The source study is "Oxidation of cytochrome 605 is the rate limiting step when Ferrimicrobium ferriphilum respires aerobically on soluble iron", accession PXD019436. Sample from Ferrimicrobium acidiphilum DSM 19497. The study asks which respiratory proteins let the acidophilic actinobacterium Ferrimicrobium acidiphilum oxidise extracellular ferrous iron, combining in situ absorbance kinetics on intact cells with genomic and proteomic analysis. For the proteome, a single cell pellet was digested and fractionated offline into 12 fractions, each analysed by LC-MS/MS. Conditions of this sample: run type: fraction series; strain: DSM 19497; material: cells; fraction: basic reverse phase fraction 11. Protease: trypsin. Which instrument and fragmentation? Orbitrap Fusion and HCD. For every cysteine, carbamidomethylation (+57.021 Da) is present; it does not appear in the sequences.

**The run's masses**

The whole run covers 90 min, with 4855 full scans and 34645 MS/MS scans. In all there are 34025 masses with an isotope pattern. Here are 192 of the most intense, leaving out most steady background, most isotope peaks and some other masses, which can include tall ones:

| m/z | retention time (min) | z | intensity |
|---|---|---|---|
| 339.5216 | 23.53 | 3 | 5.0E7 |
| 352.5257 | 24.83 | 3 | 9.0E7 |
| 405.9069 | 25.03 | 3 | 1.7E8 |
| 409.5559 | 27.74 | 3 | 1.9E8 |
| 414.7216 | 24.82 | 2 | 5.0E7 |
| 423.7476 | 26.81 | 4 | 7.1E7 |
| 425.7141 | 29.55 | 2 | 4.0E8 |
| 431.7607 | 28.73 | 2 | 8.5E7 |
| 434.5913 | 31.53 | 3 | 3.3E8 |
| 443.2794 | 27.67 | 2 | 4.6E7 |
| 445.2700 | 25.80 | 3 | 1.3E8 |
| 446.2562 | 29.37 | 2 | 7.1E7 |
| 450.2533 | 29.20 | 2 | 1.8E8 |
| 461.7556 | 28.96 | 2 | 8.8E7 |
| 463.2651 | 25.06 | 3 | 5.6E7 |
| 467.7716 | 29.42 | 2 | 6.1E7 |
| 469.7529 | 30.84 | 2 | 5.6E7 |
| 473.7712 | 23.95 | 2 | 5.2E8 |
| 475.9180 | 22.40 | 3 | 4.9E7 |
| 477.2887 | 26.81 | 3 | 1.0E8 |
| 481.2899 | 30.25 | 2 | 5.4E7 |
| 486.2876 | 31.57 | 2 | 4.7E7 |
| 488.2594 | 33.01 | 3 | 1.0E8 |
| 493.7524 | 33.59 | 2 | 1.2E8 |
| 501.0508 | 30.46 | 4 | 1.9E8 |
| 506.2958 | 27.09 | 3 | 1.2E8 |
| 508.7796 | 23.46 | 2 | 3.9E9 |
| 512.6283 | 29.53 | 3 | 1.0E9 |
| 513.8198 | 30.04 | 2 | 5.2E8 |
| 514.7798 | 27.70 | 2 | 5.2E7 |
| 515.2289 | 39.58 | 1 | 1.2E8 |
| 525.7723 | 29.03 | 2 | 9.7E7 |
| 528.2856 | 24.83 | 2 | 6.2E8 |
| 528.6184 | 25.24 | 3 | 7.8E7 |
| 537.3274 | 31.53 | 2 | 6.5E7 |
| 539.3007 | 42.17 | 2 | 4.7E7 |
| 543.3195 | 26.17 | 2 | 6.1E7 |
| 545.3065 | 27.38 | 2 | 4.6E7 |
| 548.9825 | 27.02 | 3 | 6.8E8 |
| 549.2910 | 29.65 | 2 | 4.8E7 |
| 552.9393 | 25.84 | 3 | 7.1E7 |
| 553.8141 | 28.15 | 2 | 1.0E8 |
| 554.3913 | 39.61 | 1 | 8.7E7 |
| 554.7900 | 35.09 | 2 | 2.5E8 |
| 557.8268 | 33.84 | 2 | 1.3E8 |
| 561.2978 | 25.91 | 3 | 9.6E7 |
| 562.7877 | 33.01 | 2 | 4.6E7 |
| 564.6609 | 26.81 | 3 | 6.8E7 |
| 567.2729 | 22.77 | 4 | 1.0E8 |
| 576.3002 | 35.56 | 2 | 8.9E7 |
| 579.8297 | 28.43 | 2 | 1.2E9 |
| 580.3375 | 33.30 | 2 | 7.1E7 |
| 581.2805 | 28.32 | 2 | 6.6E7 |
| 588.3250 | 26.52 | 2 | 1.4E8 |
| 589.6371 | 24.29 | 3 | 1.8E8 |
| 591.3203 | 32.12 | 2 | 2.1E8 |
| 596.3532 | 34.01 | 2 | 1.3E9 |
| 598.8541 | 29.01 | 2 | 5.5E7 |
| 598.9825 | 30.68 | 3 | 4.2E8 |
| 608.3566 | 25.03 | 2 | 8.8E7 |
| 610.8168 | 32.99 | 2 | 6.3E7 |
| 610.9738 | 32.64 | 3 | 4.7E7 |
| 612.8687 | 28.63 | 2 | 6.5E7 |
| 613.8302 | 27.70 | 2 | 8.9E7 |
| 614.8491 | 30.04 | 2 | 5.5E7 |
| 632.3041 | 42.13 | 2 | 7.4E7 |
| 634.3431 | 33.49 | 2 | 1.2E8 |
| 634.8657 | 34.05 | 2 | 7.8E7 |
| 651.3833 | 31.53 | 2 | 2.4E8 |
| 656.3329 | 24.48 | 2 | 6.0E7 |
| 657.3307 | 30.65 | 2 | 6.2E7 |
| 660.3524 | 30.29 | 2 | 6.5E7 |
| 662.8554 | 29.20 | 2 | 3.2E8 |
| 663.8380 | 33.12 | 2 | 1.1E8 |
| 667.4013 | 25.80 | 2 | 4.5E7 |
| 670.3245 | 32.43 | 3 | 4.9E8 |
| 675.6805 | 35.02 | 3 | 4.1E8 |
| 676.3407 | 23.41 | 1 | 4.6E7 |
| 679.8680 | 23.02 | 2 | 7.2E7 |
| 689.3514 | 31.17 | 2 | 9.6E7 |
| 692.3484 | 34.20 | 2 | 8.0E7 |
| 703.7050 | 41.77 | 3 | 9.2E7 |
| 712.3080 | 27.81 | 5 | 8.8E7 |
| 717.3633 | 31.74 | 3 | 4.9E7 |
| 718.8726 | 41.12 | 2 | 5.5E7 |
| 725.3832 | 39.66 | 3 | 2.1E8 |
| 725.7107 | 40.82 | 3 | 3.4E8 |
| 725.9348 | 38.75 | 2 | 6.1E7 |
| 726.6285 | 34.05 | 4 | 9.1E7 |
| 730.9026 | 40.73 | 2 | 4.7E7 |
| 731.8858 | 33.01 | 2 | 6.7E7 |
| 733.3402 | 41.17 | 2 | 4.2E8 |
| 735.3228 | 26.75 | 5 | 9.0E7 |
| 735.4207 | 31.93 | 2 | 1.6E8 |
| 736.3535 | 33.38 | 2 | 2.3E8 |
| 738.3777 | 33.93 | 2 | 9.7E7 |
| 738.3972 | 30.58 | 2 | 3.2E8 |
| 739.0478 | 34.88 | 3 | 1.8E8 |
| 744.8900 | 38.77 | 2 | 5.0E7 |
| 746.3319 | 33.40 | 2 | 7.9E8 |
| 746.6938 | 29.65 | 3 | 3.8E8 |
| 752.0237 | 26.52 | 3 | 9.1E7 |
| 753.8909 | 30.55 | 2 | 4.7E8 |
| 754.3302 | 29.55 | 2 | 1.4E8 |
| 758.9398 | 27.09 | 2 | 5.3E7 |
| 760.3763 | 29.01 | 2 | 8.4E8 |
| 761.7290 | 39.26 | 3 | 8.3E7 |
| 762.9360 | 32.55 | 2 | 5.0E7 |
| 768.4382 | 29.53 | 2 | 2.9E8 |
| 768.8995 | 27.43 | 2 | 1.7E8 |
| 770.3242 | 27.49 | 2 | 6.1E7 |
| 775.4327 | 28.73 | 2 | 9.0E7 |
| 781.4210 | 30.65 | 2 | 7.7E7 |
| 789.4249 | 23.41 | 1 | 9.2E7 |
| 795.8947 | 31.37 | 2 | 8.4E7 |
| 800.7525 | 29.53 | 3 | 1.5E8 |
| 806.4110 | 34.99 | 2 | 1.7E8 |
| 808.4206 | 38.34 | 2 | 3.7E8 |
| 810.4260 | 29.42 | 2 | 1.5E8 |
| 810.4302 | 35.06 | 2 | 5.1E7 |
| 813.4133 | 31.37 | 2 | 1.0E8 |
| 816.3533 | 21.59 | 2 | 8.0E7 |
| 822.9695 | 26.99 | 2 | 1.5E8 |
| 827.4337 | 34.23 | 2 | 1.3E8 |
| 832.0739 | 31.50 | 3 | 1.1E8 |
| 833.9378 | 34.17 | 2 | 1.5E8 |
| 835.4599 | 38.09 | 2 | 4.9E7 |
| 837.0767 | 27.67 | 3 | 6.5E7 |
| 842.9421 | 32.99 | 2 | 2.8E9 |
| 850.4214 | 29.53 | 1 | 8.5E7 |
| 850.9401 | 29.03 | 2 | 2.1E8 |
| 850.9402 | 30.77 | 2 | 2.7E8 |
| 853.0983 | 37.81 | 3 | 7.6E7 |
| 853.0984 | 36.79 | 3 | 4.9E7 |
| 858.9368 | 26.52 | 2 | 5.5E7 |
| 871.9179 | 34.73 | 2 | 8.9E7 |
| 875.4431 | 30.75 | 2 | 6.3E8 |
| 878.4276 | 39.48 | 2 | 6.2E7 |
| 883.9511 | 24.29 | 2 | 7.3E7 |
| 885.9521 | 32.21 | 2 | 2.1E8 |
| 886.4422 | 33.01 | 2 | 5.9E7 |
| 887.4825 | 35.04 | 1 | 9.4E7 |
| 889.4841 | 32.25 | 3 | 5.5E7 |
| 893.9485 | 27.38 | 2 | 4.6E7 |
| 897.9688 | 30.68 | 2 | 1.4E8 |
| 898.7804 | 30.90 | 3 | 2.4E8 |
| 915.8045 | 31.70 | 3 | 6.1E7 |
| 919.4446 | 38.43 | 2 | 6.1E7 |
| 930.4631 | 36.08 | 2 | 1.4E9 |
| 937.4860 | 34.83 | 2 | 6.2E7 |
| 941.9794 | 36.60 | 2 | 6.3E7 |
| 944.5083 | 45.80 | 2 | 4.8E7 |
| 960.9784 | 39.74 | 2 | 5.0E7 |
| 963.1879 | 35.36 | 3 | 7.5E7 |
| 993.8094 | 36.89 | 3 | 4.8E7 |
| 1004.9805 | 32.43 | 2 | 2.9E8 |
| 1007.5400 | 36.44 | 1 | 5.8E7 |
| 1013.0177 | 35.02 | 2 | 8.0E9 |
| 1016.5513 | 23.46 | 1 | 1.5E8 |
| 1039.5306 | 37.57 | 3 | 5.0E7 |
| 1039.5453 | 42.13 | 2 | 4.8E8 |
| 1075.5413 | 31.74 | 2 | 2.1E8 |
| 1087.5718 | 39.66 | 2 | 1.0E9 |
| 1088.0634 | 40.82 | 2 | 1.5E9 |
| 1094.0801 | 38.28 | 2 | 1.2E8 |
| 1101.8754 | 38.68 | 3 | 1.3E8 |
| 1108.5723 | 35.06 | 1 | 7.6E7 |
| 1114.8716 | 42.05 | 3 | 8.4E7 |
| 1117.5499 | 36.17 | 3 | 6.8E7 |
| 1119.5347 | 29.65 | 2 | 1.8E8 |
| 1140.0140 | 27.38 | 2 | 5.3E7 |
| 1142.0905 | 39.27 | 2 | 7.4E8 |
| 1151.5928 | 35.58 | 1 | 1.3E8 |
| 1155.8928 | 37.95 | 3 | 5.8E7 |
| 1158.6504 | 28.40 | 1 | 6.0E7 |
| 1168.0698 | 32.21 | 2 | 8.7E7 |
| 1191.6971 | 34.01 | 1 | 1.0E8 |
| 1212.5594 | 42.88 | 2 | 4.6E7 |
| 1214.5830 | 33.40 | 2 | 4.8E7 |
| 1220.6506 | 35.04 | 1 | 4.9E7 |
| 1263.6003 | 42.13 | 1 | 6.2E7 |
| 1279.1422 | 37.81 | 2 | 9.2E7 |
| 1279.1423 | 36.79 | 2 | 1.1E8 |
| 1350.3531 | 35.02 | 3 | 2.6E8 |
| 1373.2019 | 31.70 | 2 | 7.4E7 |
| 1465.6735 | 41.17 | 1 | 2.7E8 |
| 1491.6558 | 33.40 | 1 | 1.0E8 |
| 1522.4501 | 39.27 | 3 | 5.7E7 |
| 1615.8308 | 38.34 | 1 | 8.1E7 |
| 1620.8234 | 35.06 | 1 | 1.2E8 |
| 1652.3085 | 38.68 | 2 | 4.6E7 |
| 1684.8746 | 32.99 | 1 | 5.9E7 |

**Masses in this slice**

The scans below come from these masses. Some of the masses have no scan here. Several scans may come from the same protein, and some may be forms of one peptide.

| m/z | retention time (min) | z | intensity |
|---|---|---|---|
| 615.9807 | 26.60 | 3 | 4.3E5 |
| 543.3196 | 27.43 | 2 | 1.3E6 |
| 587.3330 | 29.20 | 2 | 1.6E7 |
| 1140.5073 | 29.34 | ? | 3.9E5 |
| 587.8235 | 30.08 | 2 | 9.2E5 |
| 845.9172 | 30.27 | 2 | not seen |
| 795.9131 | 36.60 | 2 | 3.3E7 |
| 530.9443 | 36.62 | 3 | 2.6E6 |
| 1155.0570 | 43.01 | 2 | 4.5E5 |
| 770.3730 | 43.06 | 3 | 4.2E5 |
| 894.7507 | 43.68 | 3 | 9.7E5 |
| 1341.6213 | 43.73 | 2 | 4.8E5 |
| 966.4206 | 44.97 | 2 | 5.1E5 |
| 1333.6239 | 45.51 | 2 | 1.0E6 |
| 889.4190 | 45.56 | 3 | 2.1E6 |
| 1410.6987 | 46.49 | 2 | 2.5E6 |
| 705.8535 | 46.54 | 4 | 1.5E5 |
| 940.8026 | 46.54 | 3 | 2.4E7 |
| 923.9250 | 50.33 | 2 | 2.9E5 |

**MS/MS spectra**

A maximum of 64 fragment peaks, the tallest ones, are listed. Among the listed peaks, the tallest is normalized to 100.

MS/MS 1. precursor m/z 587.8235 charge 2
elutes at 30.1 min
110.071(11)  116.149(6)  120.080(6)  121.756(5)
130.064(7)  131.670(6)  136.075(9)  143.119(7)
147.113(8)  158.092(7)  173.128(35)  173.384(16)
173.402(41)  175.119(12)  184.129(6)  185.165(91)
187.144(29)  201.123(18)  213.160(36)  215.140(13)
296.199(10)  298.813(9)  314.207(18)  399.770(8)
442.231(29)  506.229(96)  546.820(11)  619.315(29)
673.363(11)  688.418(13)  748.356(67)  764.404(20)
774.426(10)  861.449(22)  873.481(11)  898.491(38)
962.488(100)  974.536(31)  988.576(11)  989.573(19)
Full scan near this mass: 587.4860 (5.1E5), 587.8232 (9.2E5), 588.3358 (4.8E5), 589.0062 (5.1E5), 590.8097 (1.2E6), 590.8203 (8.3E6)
What each peak is:
147.113	y1 +K
506.229	y4 +PM[Oxidation]D
619.315	y5 +I
748.356	y6 +Q[Deamidated]
861.449	y7 +I
962.488	y8 +T
213.160	b2 +IV
314.207	b3 +T
442.231	y4-CH4SO
898.491	y8-CH4SO
296.199	b3-H2O
185.165	a2
173.128	internal VT-CO
187.144	internal TI-CO
201.123	internal VT
215.140	internal TI
Best match: IVTIQ[Deamidated]IPM[Oxidation]DK
Match probability: 0.95
Source protein: Polyribonucleotide nucleotidyltransferase (pnp, A0A0D8FYI0)

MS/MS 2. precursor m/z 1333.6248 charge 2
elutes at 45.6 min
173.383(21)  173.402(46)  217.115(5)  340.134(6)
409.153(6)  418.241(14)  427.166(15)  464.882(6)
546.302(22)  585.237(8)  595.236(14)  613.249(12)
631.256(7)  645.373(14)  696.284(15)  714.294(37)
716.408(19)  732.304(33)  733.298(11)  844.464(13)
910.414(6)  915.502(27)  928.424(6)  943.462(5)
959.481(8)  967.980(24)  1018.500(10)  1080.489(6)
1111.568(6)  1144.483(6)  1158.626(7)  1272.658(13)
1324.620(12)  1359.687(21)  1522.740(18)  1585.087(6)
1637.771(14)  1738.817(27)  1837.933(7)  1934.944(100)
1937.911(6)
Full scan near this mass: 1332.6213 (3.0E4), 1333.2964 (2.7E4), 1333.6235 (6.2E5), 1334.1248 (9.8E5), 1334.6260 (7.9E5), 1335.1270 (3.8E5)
What each peak is:
418.241	y4
546.302	y5 +Q
645.373	y6 +V
716.408	y7 +A
844.464	y8 +Q
915.502	y9 +A
1272.658	y12 +DEI
1359.687	y13 +S
1522.740	y14 +Y
1637.771	y15 +D
1738.817	y16 +T
1934.944	y18 +PV
967.980	y18(2+)
1018.500	y19(2+) +T
631.256	b5
732.304	b6 +T
928.424	b8 +PV
340.134	b3-H2O
427.166	b4-H2O
613.249	b5-H2O
714.294	b6-H2O
910.414	b8-H2O
1324.620	prec-H2O(2+)
Best match: EPMSWTPVTDYSDEIAQAVQTAAR
Match probability: 0.99
Source protein: Polyribonucleotide nucleotidyltransferase (pnp, A0A0D8FYI0)

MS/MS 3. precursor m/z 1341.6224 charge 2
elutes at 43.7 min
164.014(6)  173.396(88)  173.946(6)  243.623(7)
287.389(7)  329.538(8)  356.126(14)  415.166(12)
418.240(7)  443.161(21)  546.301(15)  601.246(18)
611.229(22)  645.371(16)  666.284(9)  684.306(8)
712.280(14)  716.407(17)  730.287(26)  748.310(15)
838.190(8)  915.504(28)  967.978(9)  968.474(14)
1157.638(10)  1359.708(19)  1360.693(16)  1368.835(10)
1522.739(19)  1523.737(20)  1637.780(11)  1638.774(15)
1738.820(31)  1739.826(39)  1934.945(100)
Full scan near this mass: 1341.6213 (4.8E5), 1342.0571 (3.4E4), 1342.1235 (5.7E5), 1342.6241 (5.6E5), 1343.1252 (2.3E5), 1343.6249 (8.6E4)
Against scan 2, the neutral mass is about 16.00 Da heavier. Recurring here: scan 2's y7, y9, y13, y14, y15, y16, y18 and y18(2+). Moved by the same mass: scan 2's b6 to 748.310.
What each peak is:
418.240	y4
546.301	y5 +Q
645.371	y6 +V
716.407	y7 +A
915.504	y9 +AQ
1157.638	y11 +EI
1359.708	y13 +SD
1522.739	y14 +Y
1637.780	y15 +D
1738.820	y16 +T
1934.945	y18 +PV
967.978	y18(2+)
748.310	b6
356.126	b3-H2O
443.161	b4-H2O
730.287	b6-H2O
968.474	y18(2+) iso1
1523.737	y14 iso1
1638.774	y15 iso1
1739.826	y16 iso1
Best match: EPM[Oxidation]SWTPVTDYSDEIAQAVQTAAR
Match probability: 0.90
Source protein: Polyribonucleotide nucleotidyltransferase (pnp, A0A0D8FYI0)

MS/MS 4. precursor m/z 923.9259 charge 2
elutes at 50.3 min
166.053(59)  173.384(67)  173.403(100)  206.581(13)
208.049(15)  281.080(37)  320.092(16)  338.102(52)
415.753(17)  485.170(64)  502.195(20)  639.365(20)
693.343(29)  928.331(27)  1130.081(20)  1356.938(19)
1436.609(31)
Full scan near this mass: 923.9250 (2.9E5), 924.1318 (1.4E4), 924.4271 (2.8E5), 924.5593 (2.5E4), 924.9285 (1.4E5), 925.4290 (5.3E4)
What each peak is:
166.053	y1 +M[Oxidation]
281.080	y2 +D
338.102	y3 +G
485.170	y4 +F
928.331	y9
693.343	b6
320.092	y3-H2O
Best match: YVTLTDILGAEDAFGDM[Oxidation]
Match probability: 0.90
Source protein: Polyribonucleotide nucleotidyltransferase (pnp, A0A0D8FYI0)

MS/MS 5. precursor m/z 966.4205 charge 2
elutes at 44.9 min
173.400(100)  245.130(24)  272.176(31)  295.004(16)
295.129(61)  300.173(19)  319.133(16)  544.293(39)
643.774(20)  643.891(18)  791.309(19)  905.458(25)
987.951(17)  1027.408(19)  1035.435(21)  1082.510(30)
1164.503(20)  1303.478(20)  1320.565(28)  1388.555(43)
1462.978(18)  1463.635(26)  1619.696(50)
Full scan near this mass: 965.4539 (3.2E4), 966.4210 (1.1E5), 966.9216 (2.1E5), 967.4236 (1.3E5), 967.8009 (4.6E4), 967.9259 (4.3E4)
What each peak is:
295.129	y2 +FE
1388.555	y12
300.173	b2 +WI
544.293	b4 +PF
905.458	b7 +PTY
1463.635	b12
1619.696	b14-H2O
272.176	a2
245.130	internal PF
Best match: WIPFPTYQEGDESSFE
Match probability: 0.90
Source protein: Polyribonucleotide nucleotidyltransferase (pnp, A0A0D8FYI0)

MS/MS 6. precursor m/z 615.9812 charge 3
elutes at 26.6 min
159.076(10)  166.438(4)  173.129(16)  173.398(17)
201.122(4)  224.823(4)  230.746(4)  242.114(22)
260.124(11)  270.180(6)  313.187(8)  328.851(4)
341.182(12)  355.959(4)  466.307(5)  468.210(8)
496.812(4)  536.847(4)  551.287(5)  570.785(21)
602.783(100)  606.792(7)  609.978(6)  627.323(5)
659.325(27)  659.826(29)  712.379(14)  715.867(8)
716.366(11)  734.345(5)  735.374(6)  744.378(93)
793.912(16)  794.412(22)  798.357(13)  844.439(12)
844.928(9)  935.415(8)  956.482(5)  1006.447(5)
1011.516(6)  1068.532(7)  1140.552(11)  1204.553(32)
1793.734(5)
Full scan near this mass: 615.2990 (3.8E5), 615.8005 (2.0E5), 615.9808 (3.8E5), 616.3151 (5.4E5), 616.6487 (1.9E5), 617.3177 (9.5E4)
What each peak is:
798.357	y7
935.415	y8 +H
468.210	y8(2+)
1006.447	y9 +A
1204.553	y11 +PT
602.783	y11(2+)
659.325	y12(2+) +I
715.867	y13(2+) +L
744.378	y14(2+) +G
793.912	y15(2+) +V
844.439	y16(2+) +T
159.076	b2 +SA
260.124	b3 +T
1140.552	y11-CH4SO
570.785	y11-CH4SO(2+)
627.323	y12-CH4SO(2+)
712.379	y14-CH4SO(2+)
735.374	y14-H2O(2+)
242.114	b3-H2O
341.182	b4-H2O
609.978	prec-H2O(3+)
173.129	internal TV-CO
201.122	internal TV
270.180	internal VGL
659.826	y12(2+) iso1
716.366	y13(2+) iso1
794.412	y15(2+) iso1
Best match: SATVGLIPTAHGSGM[Oxidation]FQR
Match probability: 0.99
Source protein: Polyribonucleotide nucleotidyltransferase (pnp, A0A0D8FYI0)

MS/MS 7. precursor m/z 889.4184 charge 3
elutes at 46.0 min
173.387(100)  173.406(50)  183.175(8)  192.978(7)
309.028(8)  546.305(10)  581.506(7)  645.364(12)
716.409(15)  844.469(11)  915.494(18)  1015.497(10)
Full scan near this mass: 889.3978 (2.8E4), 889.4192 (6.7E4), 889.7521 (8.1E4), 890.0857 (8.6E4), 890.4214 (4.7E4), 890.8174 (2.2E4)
The same neutral mass as scan 2, in a different charge state and at about the same time. The peaks in common include scan 2's y5, y6, y7, y8 and y9.
What each peak is:
546.305	y5
645.364	y6 +V
716.409	y7 +A
844.469	y8 +Q
915.494	y9 +A
Best match: EPMSWTPVTDYSDEIAQAVQTAAR
Match probability: 0.60
Alternatives: another sequence or form (prob. 0.40)
Source protein: Polyribonucleotide nucleotidyltransferase (pnp, A0A0D8FYI0), if the peptide is right

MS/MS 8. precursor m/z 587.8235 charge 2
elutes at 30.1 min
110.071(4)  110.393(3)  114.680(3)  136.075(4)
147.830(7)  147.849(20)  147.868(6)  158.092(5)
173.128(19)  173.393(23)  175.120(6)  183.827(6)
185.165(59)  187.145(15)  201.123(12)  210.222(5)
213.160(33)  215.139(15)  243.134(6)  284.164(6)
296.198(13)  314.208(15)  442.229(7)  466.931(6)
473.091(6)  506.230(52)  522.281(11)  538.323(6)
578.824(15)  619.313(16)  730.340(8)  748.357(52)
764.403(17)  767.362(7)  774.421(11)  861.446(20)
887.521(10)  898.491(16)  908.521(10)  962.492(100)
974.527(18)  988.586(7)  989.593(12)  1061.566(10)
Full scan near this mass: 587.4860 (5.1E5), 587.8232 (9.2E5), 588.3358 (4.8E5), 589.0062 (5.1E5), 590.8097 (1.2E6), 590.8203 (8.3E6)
The same precursor as scan 1 and at about the same time. The peaks in common include that scan's b2, b3, y4, y5, y6, y7 and y8.
What each peak is:
506.230	y4
619.313	y5 +I
748.357	y6 +Q[Deamidated]
861.446	y7 +I
962.492	y8 +T
1061.566	y9 +V
213.160	b2 +IV
314.208	b3 +T
442.229	y4-CH4SO
730.340	y6-H2O
898.491	y8-CH4SO
522.281	y9-H2O(2+)
296.198	b3-H2O
538.323	b5-H2O
185.165	a2
578.824	prec-H2O(2+)
173.128	internal VT-CO
187.145	internal TI-CO
201.123	internal VT
215.139	internal TI
243.134	internal IQ[Deamidated]
Best match: IVTIQ[Deamidated]IPM[Oxidation]DK
Match probability: 0.95
Source protein: Polyribonucleotide nucleotidyltransferase (pnp, A0A0D8FYI0)

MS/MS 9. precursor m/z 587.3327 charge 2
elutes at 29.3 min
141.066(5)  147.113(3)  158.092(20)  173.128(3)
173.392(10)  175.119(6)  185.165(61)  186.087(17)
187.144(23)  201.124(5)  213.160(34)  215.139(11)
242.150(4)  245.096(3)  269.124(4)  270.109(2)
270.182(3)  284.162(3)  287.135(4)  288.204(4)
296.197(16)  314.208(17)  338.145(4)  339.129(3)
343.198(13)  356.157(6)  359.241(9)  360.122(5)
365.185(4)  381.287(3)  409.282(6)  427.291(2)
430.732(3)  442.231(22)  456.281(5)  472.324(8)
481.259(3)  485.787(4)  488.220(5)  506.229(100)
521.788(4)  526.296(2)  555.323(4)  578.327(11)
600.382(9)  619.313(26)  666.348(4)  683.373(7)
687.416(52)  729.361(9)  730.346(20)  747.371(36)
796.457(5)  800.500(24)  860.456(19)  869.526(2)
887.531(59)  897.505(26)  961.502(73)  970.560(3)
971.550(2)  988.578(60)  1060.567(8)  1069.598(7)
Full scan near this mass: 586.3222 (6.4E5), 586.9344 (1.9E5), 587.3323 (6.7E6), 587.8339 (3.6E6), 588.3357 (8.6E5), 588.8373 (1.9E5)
What each peak is:
175.119	y1 +R
288.204	y2 +L
359.241	y3 +A
472.324	y4 +L
600.382	y5 +Q
687.416	y6 +S
800.500	y7 +L
887.531	y8 +S
988.578	y9 +T
186.087	b2 +NA
287.135	b3 +T
869.526	y8-H2O
970.560	y9-H2O
971.550	y9-NH3
485.787	y9-H2O(2+)
269.124	b3-H2O
270.109	b3-NH3
356.157	b4-H2O
158.092	a2
578.327	prec-H2O(2+)
Best match: NATSLSQLALR
Match probability: 0.85
Alternatives: another sequence or form (prob. 0.15)
Source protein: Leucine-specific-binding protein (livK, A0A0D8FQH3)

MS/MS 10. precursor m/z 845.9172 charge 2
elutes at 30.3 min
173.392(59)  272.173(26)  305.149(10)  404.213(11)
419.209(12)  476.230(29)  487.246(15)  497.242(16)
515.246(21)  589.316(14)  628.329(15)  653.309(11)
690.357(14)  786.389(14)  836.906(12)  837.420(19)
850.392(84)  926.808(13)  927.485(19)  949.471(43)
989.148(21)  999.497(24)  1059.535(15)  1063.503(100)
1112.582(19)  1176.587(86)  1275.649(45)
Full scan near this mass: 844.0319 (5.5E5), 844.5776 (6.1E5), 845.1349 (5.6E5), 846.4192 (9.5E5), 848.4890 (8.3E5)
What each peak is:
272.173	y2 +PR
419.209	y3 +M[Oxidation]
476.230	y4 +G
589.316	y5 +L
690.357	y6 +T
850.392	y7 +C
949.471	y8 +V
1063.503	y9 +N
1176.587	y10 +L
1275.649	y11 +V
515.246	b5
628.329	b6 +L
786.389	y7-CH4SO
497.242	b5-H2O
836.906	prec-H2O(2+)
Best match: GETQVLNVCTLGM[Oxidation]PR
Match probability: 0.99
Source protein: Polyribonucleotide nucleotidyltransferase (pnp, A0A0D8FYI0)

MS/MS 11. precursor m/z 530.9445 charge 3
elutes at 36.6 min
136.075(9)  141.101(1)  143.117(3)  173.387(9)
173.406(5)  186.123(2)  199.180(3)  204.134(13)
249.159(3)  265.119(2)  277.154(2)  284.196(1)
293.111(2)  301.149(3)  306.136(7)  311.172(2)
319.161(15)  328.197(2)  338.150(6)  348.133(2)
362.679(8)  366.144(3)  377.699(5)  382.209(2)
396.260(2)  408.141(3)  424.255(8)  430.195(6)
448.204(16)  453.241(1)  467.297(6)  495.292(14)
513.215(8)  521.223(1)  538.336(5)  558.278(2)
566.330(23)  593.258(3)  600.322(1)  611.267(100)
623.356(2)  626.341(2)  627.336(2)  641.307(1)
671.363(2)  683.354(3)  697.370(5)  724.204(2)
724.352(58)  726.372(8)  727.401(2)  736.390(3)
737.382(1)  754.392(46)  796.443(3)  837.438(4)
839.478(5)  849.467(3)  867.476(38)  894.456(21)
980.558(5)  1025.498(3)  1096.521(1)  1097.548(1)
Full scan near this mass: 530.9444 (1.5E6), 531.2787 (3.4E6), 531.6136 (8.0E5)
What each peak is:
204.134	y2 +GK
319.161	y3 +D
448.204	y4 +E
611.267	y5 +Y
306.136	y5(2+)
724.352	y6 +I
362.679	y6(2+)
837.438	y7 +L
894.456	y8 +G
1025.498	y9 +M
382.209	b5
495.292	b6 +I
566.330	b7 +A
697.370	b8 +M
754.392	b9 +G
867.476	b10 +L
980.558	b11 +I
186.123	y2-H2O
301.149	y3-H2O
430.195	y4-H2O
593.258	y5-H2O
849.467	b10-H2O
141.101	a2
467.297	a6
538.336	a7
839.478	a10
249.159	internal IY-CO
265.119	internal YE-CO
277.154	internal IY
284.196	internal GLI
293.111	internal YE
311.172	internal PVGG
408.141	internal YED
424.255	internal PVGGI
521.223	internal IYED
136.075	immonium Y
Best match: APVGGIAMGLIYEDGK
Match probability: 0.99
Source protein: Polyribonucleotide nucleotidyltransferase (pnp, A0A0D8FYI0)

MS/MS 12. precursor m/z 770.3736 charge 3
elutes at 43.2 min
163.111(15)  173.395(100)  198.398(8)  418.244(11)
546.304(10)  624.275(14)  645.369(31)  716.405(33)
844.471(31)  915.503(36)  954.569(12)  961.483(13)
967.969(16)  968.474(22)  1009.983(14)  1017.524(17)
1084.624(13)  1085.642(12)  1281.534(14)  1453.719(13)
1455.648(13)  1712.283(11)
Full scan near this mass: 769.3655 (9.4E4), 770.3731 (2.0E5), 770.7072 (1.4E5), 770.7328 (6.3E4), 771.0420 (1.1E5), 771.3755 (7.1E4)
Against scan 2, this peptide measures about 357.14 Da lighter. Recurring here: that scan's y4, y5, y6, y7, y8, y9 and y18(2+).
What each peak is:
418.244	y4
546.304	y5 +Q
645.369	y6 +V
716.405	y7 +A
844.471	y8 +Q
915.503	y9 +A
967.969	y18(2+)
1281.534	b11
1009.983	y19-NH3(2+)
968.474	y18(2+) iso1
Best match: SWTPVTDYSDEIAQAVQTAAR
Match probability: 0.90
Source protein: Polyribonucleotide nucleotidyltransferase (pnp, A0A0D8FYI0)

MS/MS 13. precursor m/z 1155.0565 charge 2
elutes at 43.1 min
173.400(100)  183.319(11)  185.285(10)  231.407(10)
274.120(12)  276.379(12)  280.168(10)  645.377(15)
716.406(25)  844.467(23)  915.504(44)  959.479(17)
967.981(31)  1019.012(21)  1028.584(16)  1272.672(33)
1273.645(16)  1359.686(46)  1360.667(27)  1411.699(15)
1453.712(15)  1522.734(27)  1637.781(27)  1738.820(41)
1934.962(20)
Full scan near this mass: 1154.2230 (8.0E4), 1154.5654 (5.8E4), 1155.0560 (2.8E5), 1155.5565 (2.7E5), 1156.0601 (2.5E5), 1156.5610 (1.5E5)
The same neutral mass as scan 12, in a different charge state and at about the same time. Shared peaks include scan 12's y6, y7, y8, y9 and y18(2+).
What each peak is:
645.377	y6
716.406	y7 +A
844.467	y8 +Q
915.504	y9 +A
1028.584	y10 +I
1272.672	y12 +DE
1359.686	y13 +S
1522.734	y14 +Y
1637.781	y15 +D
1738.820	y16 +T
1934.962	y18 +PV
967.981	y18(2+)
274.120	b2 +SW
959.479	y18-NH3(2+)
Best match: SWTPVTDYSDEIAQAVQTAAR
Match probability: 0.99
Source protein: Polyribonucleotide nucleotidyltransferase (pnp, A0A0D8FYI0)

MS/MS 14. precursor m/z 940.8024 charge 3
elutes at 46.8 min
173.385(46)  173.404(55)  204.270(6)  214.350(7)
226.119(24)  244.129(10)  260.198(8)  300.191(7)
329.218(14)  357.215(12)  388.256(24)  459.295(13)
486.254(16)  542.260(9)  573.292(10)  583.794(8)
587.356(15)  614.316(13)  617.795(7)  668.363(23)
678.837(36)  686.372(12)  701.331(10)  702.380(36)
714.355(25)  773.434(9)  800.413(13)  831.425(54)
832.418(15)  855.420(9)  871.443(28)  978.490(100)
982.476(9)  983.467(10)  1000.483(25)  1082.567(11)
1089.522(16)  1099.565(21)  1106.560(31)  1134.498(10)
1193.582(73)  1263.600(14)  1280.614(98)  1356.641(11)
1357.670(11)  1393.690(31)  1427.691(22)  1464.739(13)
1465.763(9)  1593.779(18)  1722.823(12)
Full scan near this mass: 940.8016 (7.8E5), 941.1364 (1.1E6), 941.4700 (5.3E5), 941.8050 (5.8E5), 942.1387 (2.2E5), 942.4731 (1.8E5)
What each peak is:
260.198	y2 +IK
388.256	y4 +GA
459.295	y5 +A
587.356	y6 +Q
702.380	y7 +D
831.425	y8 +E
978.490	y9 +F
1106.560	y10 +Q
1193.582	y11 +S
1280.614	y12 +S
1393.690	y13 +L
1464.739	y14 +A
1593.779	y15 +E
244.129	b3 +ATA
357.215	b4 +I
486.254	b5 +E
573.292	b6 +S
686.372	b7 +I
800.413	b8 +N
871.443	b9 +A
1000.483	b10 +E
1099.565	b11 +V
1356.641	b13 +QE
1427.691	b14 +A
1089.522	y10-NH3
1263.600	y12-NH3
226.119	b3-H2O
668.363	b7-H2O
982.476	b10-H2O
983.467	b10-NH3
329.218	a4
Best match: ATAIESINAEVQEALSSQFEDQAGAIK
Match probability: 0.99
Source protein: Polyribonucleotide nucleotidyltransferase (pnp, A0A0D8FYI0)

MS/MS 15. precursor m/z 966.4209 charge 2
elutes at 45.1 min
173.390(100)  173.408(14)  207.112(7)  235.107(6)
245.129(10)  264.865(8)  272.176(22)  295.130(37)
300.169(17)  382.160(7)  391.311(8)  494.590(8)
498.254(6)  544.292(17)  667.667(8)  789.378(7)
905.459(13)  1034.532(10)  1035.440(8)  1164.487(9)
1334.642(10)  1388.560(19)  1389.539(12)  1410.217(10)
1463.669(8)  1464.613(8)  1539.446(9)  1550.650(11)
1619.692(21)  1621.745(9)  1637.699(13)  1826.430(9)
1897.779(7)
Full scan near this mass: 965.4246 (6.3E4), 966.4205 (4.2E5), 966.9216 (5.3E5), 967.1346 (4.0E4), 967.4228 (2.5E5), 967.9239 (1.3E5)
Same precursor as scan 5 and at about the same time. Shared peaks include scan 5's b2, b4, b7, y2 and y12.
What each peak is:
295.130	y2 +FE
382.160	y3 +S
1388.560	y12
300.169	b2 +WI
544.292	b4 +PF
905.459	b7 +PTY
1463.669	b12
1550.650	b13 +S
1637.699	b14 +S
1619.692	b14-H2O
272.176	a2
Best match: WIPFPTYQEGDESSFE
Match probability: 0.90
Source protein: Polyribonucleotide nucleotidyltransferase (pnp, A0A0D8FYI0)

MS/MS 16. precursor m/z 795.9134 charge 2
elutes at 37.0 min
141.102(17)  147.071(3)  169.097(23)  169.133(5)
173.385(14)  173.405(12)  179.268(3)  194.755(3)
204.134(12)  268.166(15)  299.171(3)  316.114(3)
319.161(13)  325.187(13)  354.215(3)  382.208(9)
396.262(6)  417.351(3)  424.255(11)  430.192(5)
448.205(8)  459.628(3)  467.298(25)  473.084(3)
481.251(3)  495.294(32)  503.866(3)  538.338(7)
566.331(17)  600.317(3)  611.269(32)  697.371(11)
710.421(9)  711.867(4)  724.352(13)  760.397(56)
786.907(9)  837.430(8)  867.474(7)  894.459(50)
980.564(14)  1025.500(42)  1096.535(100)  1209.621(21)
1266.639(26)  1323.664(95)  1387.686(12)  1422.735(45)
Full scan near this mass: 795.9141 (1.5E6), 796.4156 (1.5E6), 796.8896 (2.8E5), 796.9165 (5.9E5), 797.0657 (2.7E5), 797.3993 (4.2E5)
The same neutral mass as scan 11, in a different charge state and at about the same time. Shared peaks include scan 11's y2, y3, y4, y5, y6, y7, y8 and y9.
What each peak is:
204.134	y2 +GK
319.161	y3 +D
448.205	y4 +E
611.269	y5 +Y
724.352	y6 +I
837.430	y7 +L
894.459	y8 +G
1025.500	y9 +M
1096.535	y10 +A
1209.621	y11 +I
1266.639	y12 +G
1323.664	y13 +G
1422.735	y14 +V
711.867	y14(2+)
760.397	y15(2+) +P
169.097	b2 +AP
268.166	b3 +V
325.187	b4 +G
382.208	b5 +G
495.294	b6 +I
566.331	b7 +A
697.371	b8 +M
867.474	b10 +GL
980.564	b11 +I
1387.686	b14 +YED
430.192	y4-H2O
141.102	a2
354.215	a5
467.298	a6
538.338	a7
786.907	prec-H2O(2+)
299.171	internal GGIA
424.255	internal PVGGI
Best match: APVGGIAMGLIYEDGK
Match probability: 0.99
Source protein: Polyribonucleotide nucleotidyltransferase (pnp, A0A0D8FYI0)

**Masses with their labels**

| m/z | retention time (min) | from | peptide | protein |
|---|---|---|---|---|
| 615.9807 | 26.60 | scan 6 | SATVGLIPTAHGSGM[Oxidation]FQR | pnp |
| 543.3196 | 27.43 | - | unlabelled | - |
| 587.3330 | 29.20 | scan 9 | NATSLSQLALR | livK |
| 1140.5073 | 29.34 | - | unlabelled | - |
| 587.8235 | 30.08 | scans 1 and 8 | IVTIQ[Deamidated]IPM[Oxidation]DK | pnp |
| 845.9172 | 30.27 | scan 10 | GETQVLNVCTLGM[Oxidation]PR | pnp |
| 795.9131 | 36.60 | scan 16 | APVGGIAMGLIYEDGK | pnp |
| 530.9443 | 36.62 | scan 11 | APVGGIAMGLIYEDGK | pnp |
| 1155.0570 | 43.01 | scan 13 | SWTPVTDYSDEIAQAVQTAAR | pnp |
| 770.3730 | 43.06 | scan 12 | SWTPVTDYSDEIAQAVQTAAR | pnp |
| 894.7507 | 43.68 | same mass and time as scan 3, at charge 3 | EPM[Oxidation]SWTPVTDYSDEIAQAVQTAAR | pnp |
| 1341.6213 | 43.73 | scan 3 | EPM[Oxidation]SWTPVTDYSDEIAQAVQTAAR | pnp |
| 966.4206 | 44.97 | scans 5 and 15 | WIPFPTYQEGDESSFE | pnp |
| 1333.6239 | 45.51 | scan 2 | EPMSWTPVTDYSDEIAQAVQTAAR | pnp |
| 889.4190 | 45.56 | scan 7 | EPMSWTPVTDYSDEIAQAVQTAAR (uncertain) | pnp, if the peptide is right |
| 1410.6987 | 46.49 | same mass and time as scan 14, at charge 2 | ATAIESINAEVQEALSSQFEDQAGAIK | pnp |
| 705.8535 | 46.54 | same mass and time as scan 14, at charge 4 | ATAIESINAEVQEALSSQFEDQAGAIK | pnp |
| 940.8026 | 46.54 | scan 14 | ATAIESINAEVQEALSSQFEDQAGAIK | pnp |
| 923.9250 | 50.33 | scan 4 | YVTLTDILGAEDAFGDM[Oxidation] | pnp |

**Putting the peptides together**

- Scans 1, 2, 3, 4, 5, 6, 8, 10, 11, 12, 13, 14, 15 and 16: 9 peptides of Polyribonucleotide nucleotidyltransferase (pnp, A0A0D8FYI0). These scans cover residues 163-178, 250-273, 289-315, 349-381, 480-512 and 576-585 of its 768 residues. Scan 7 may belong here too.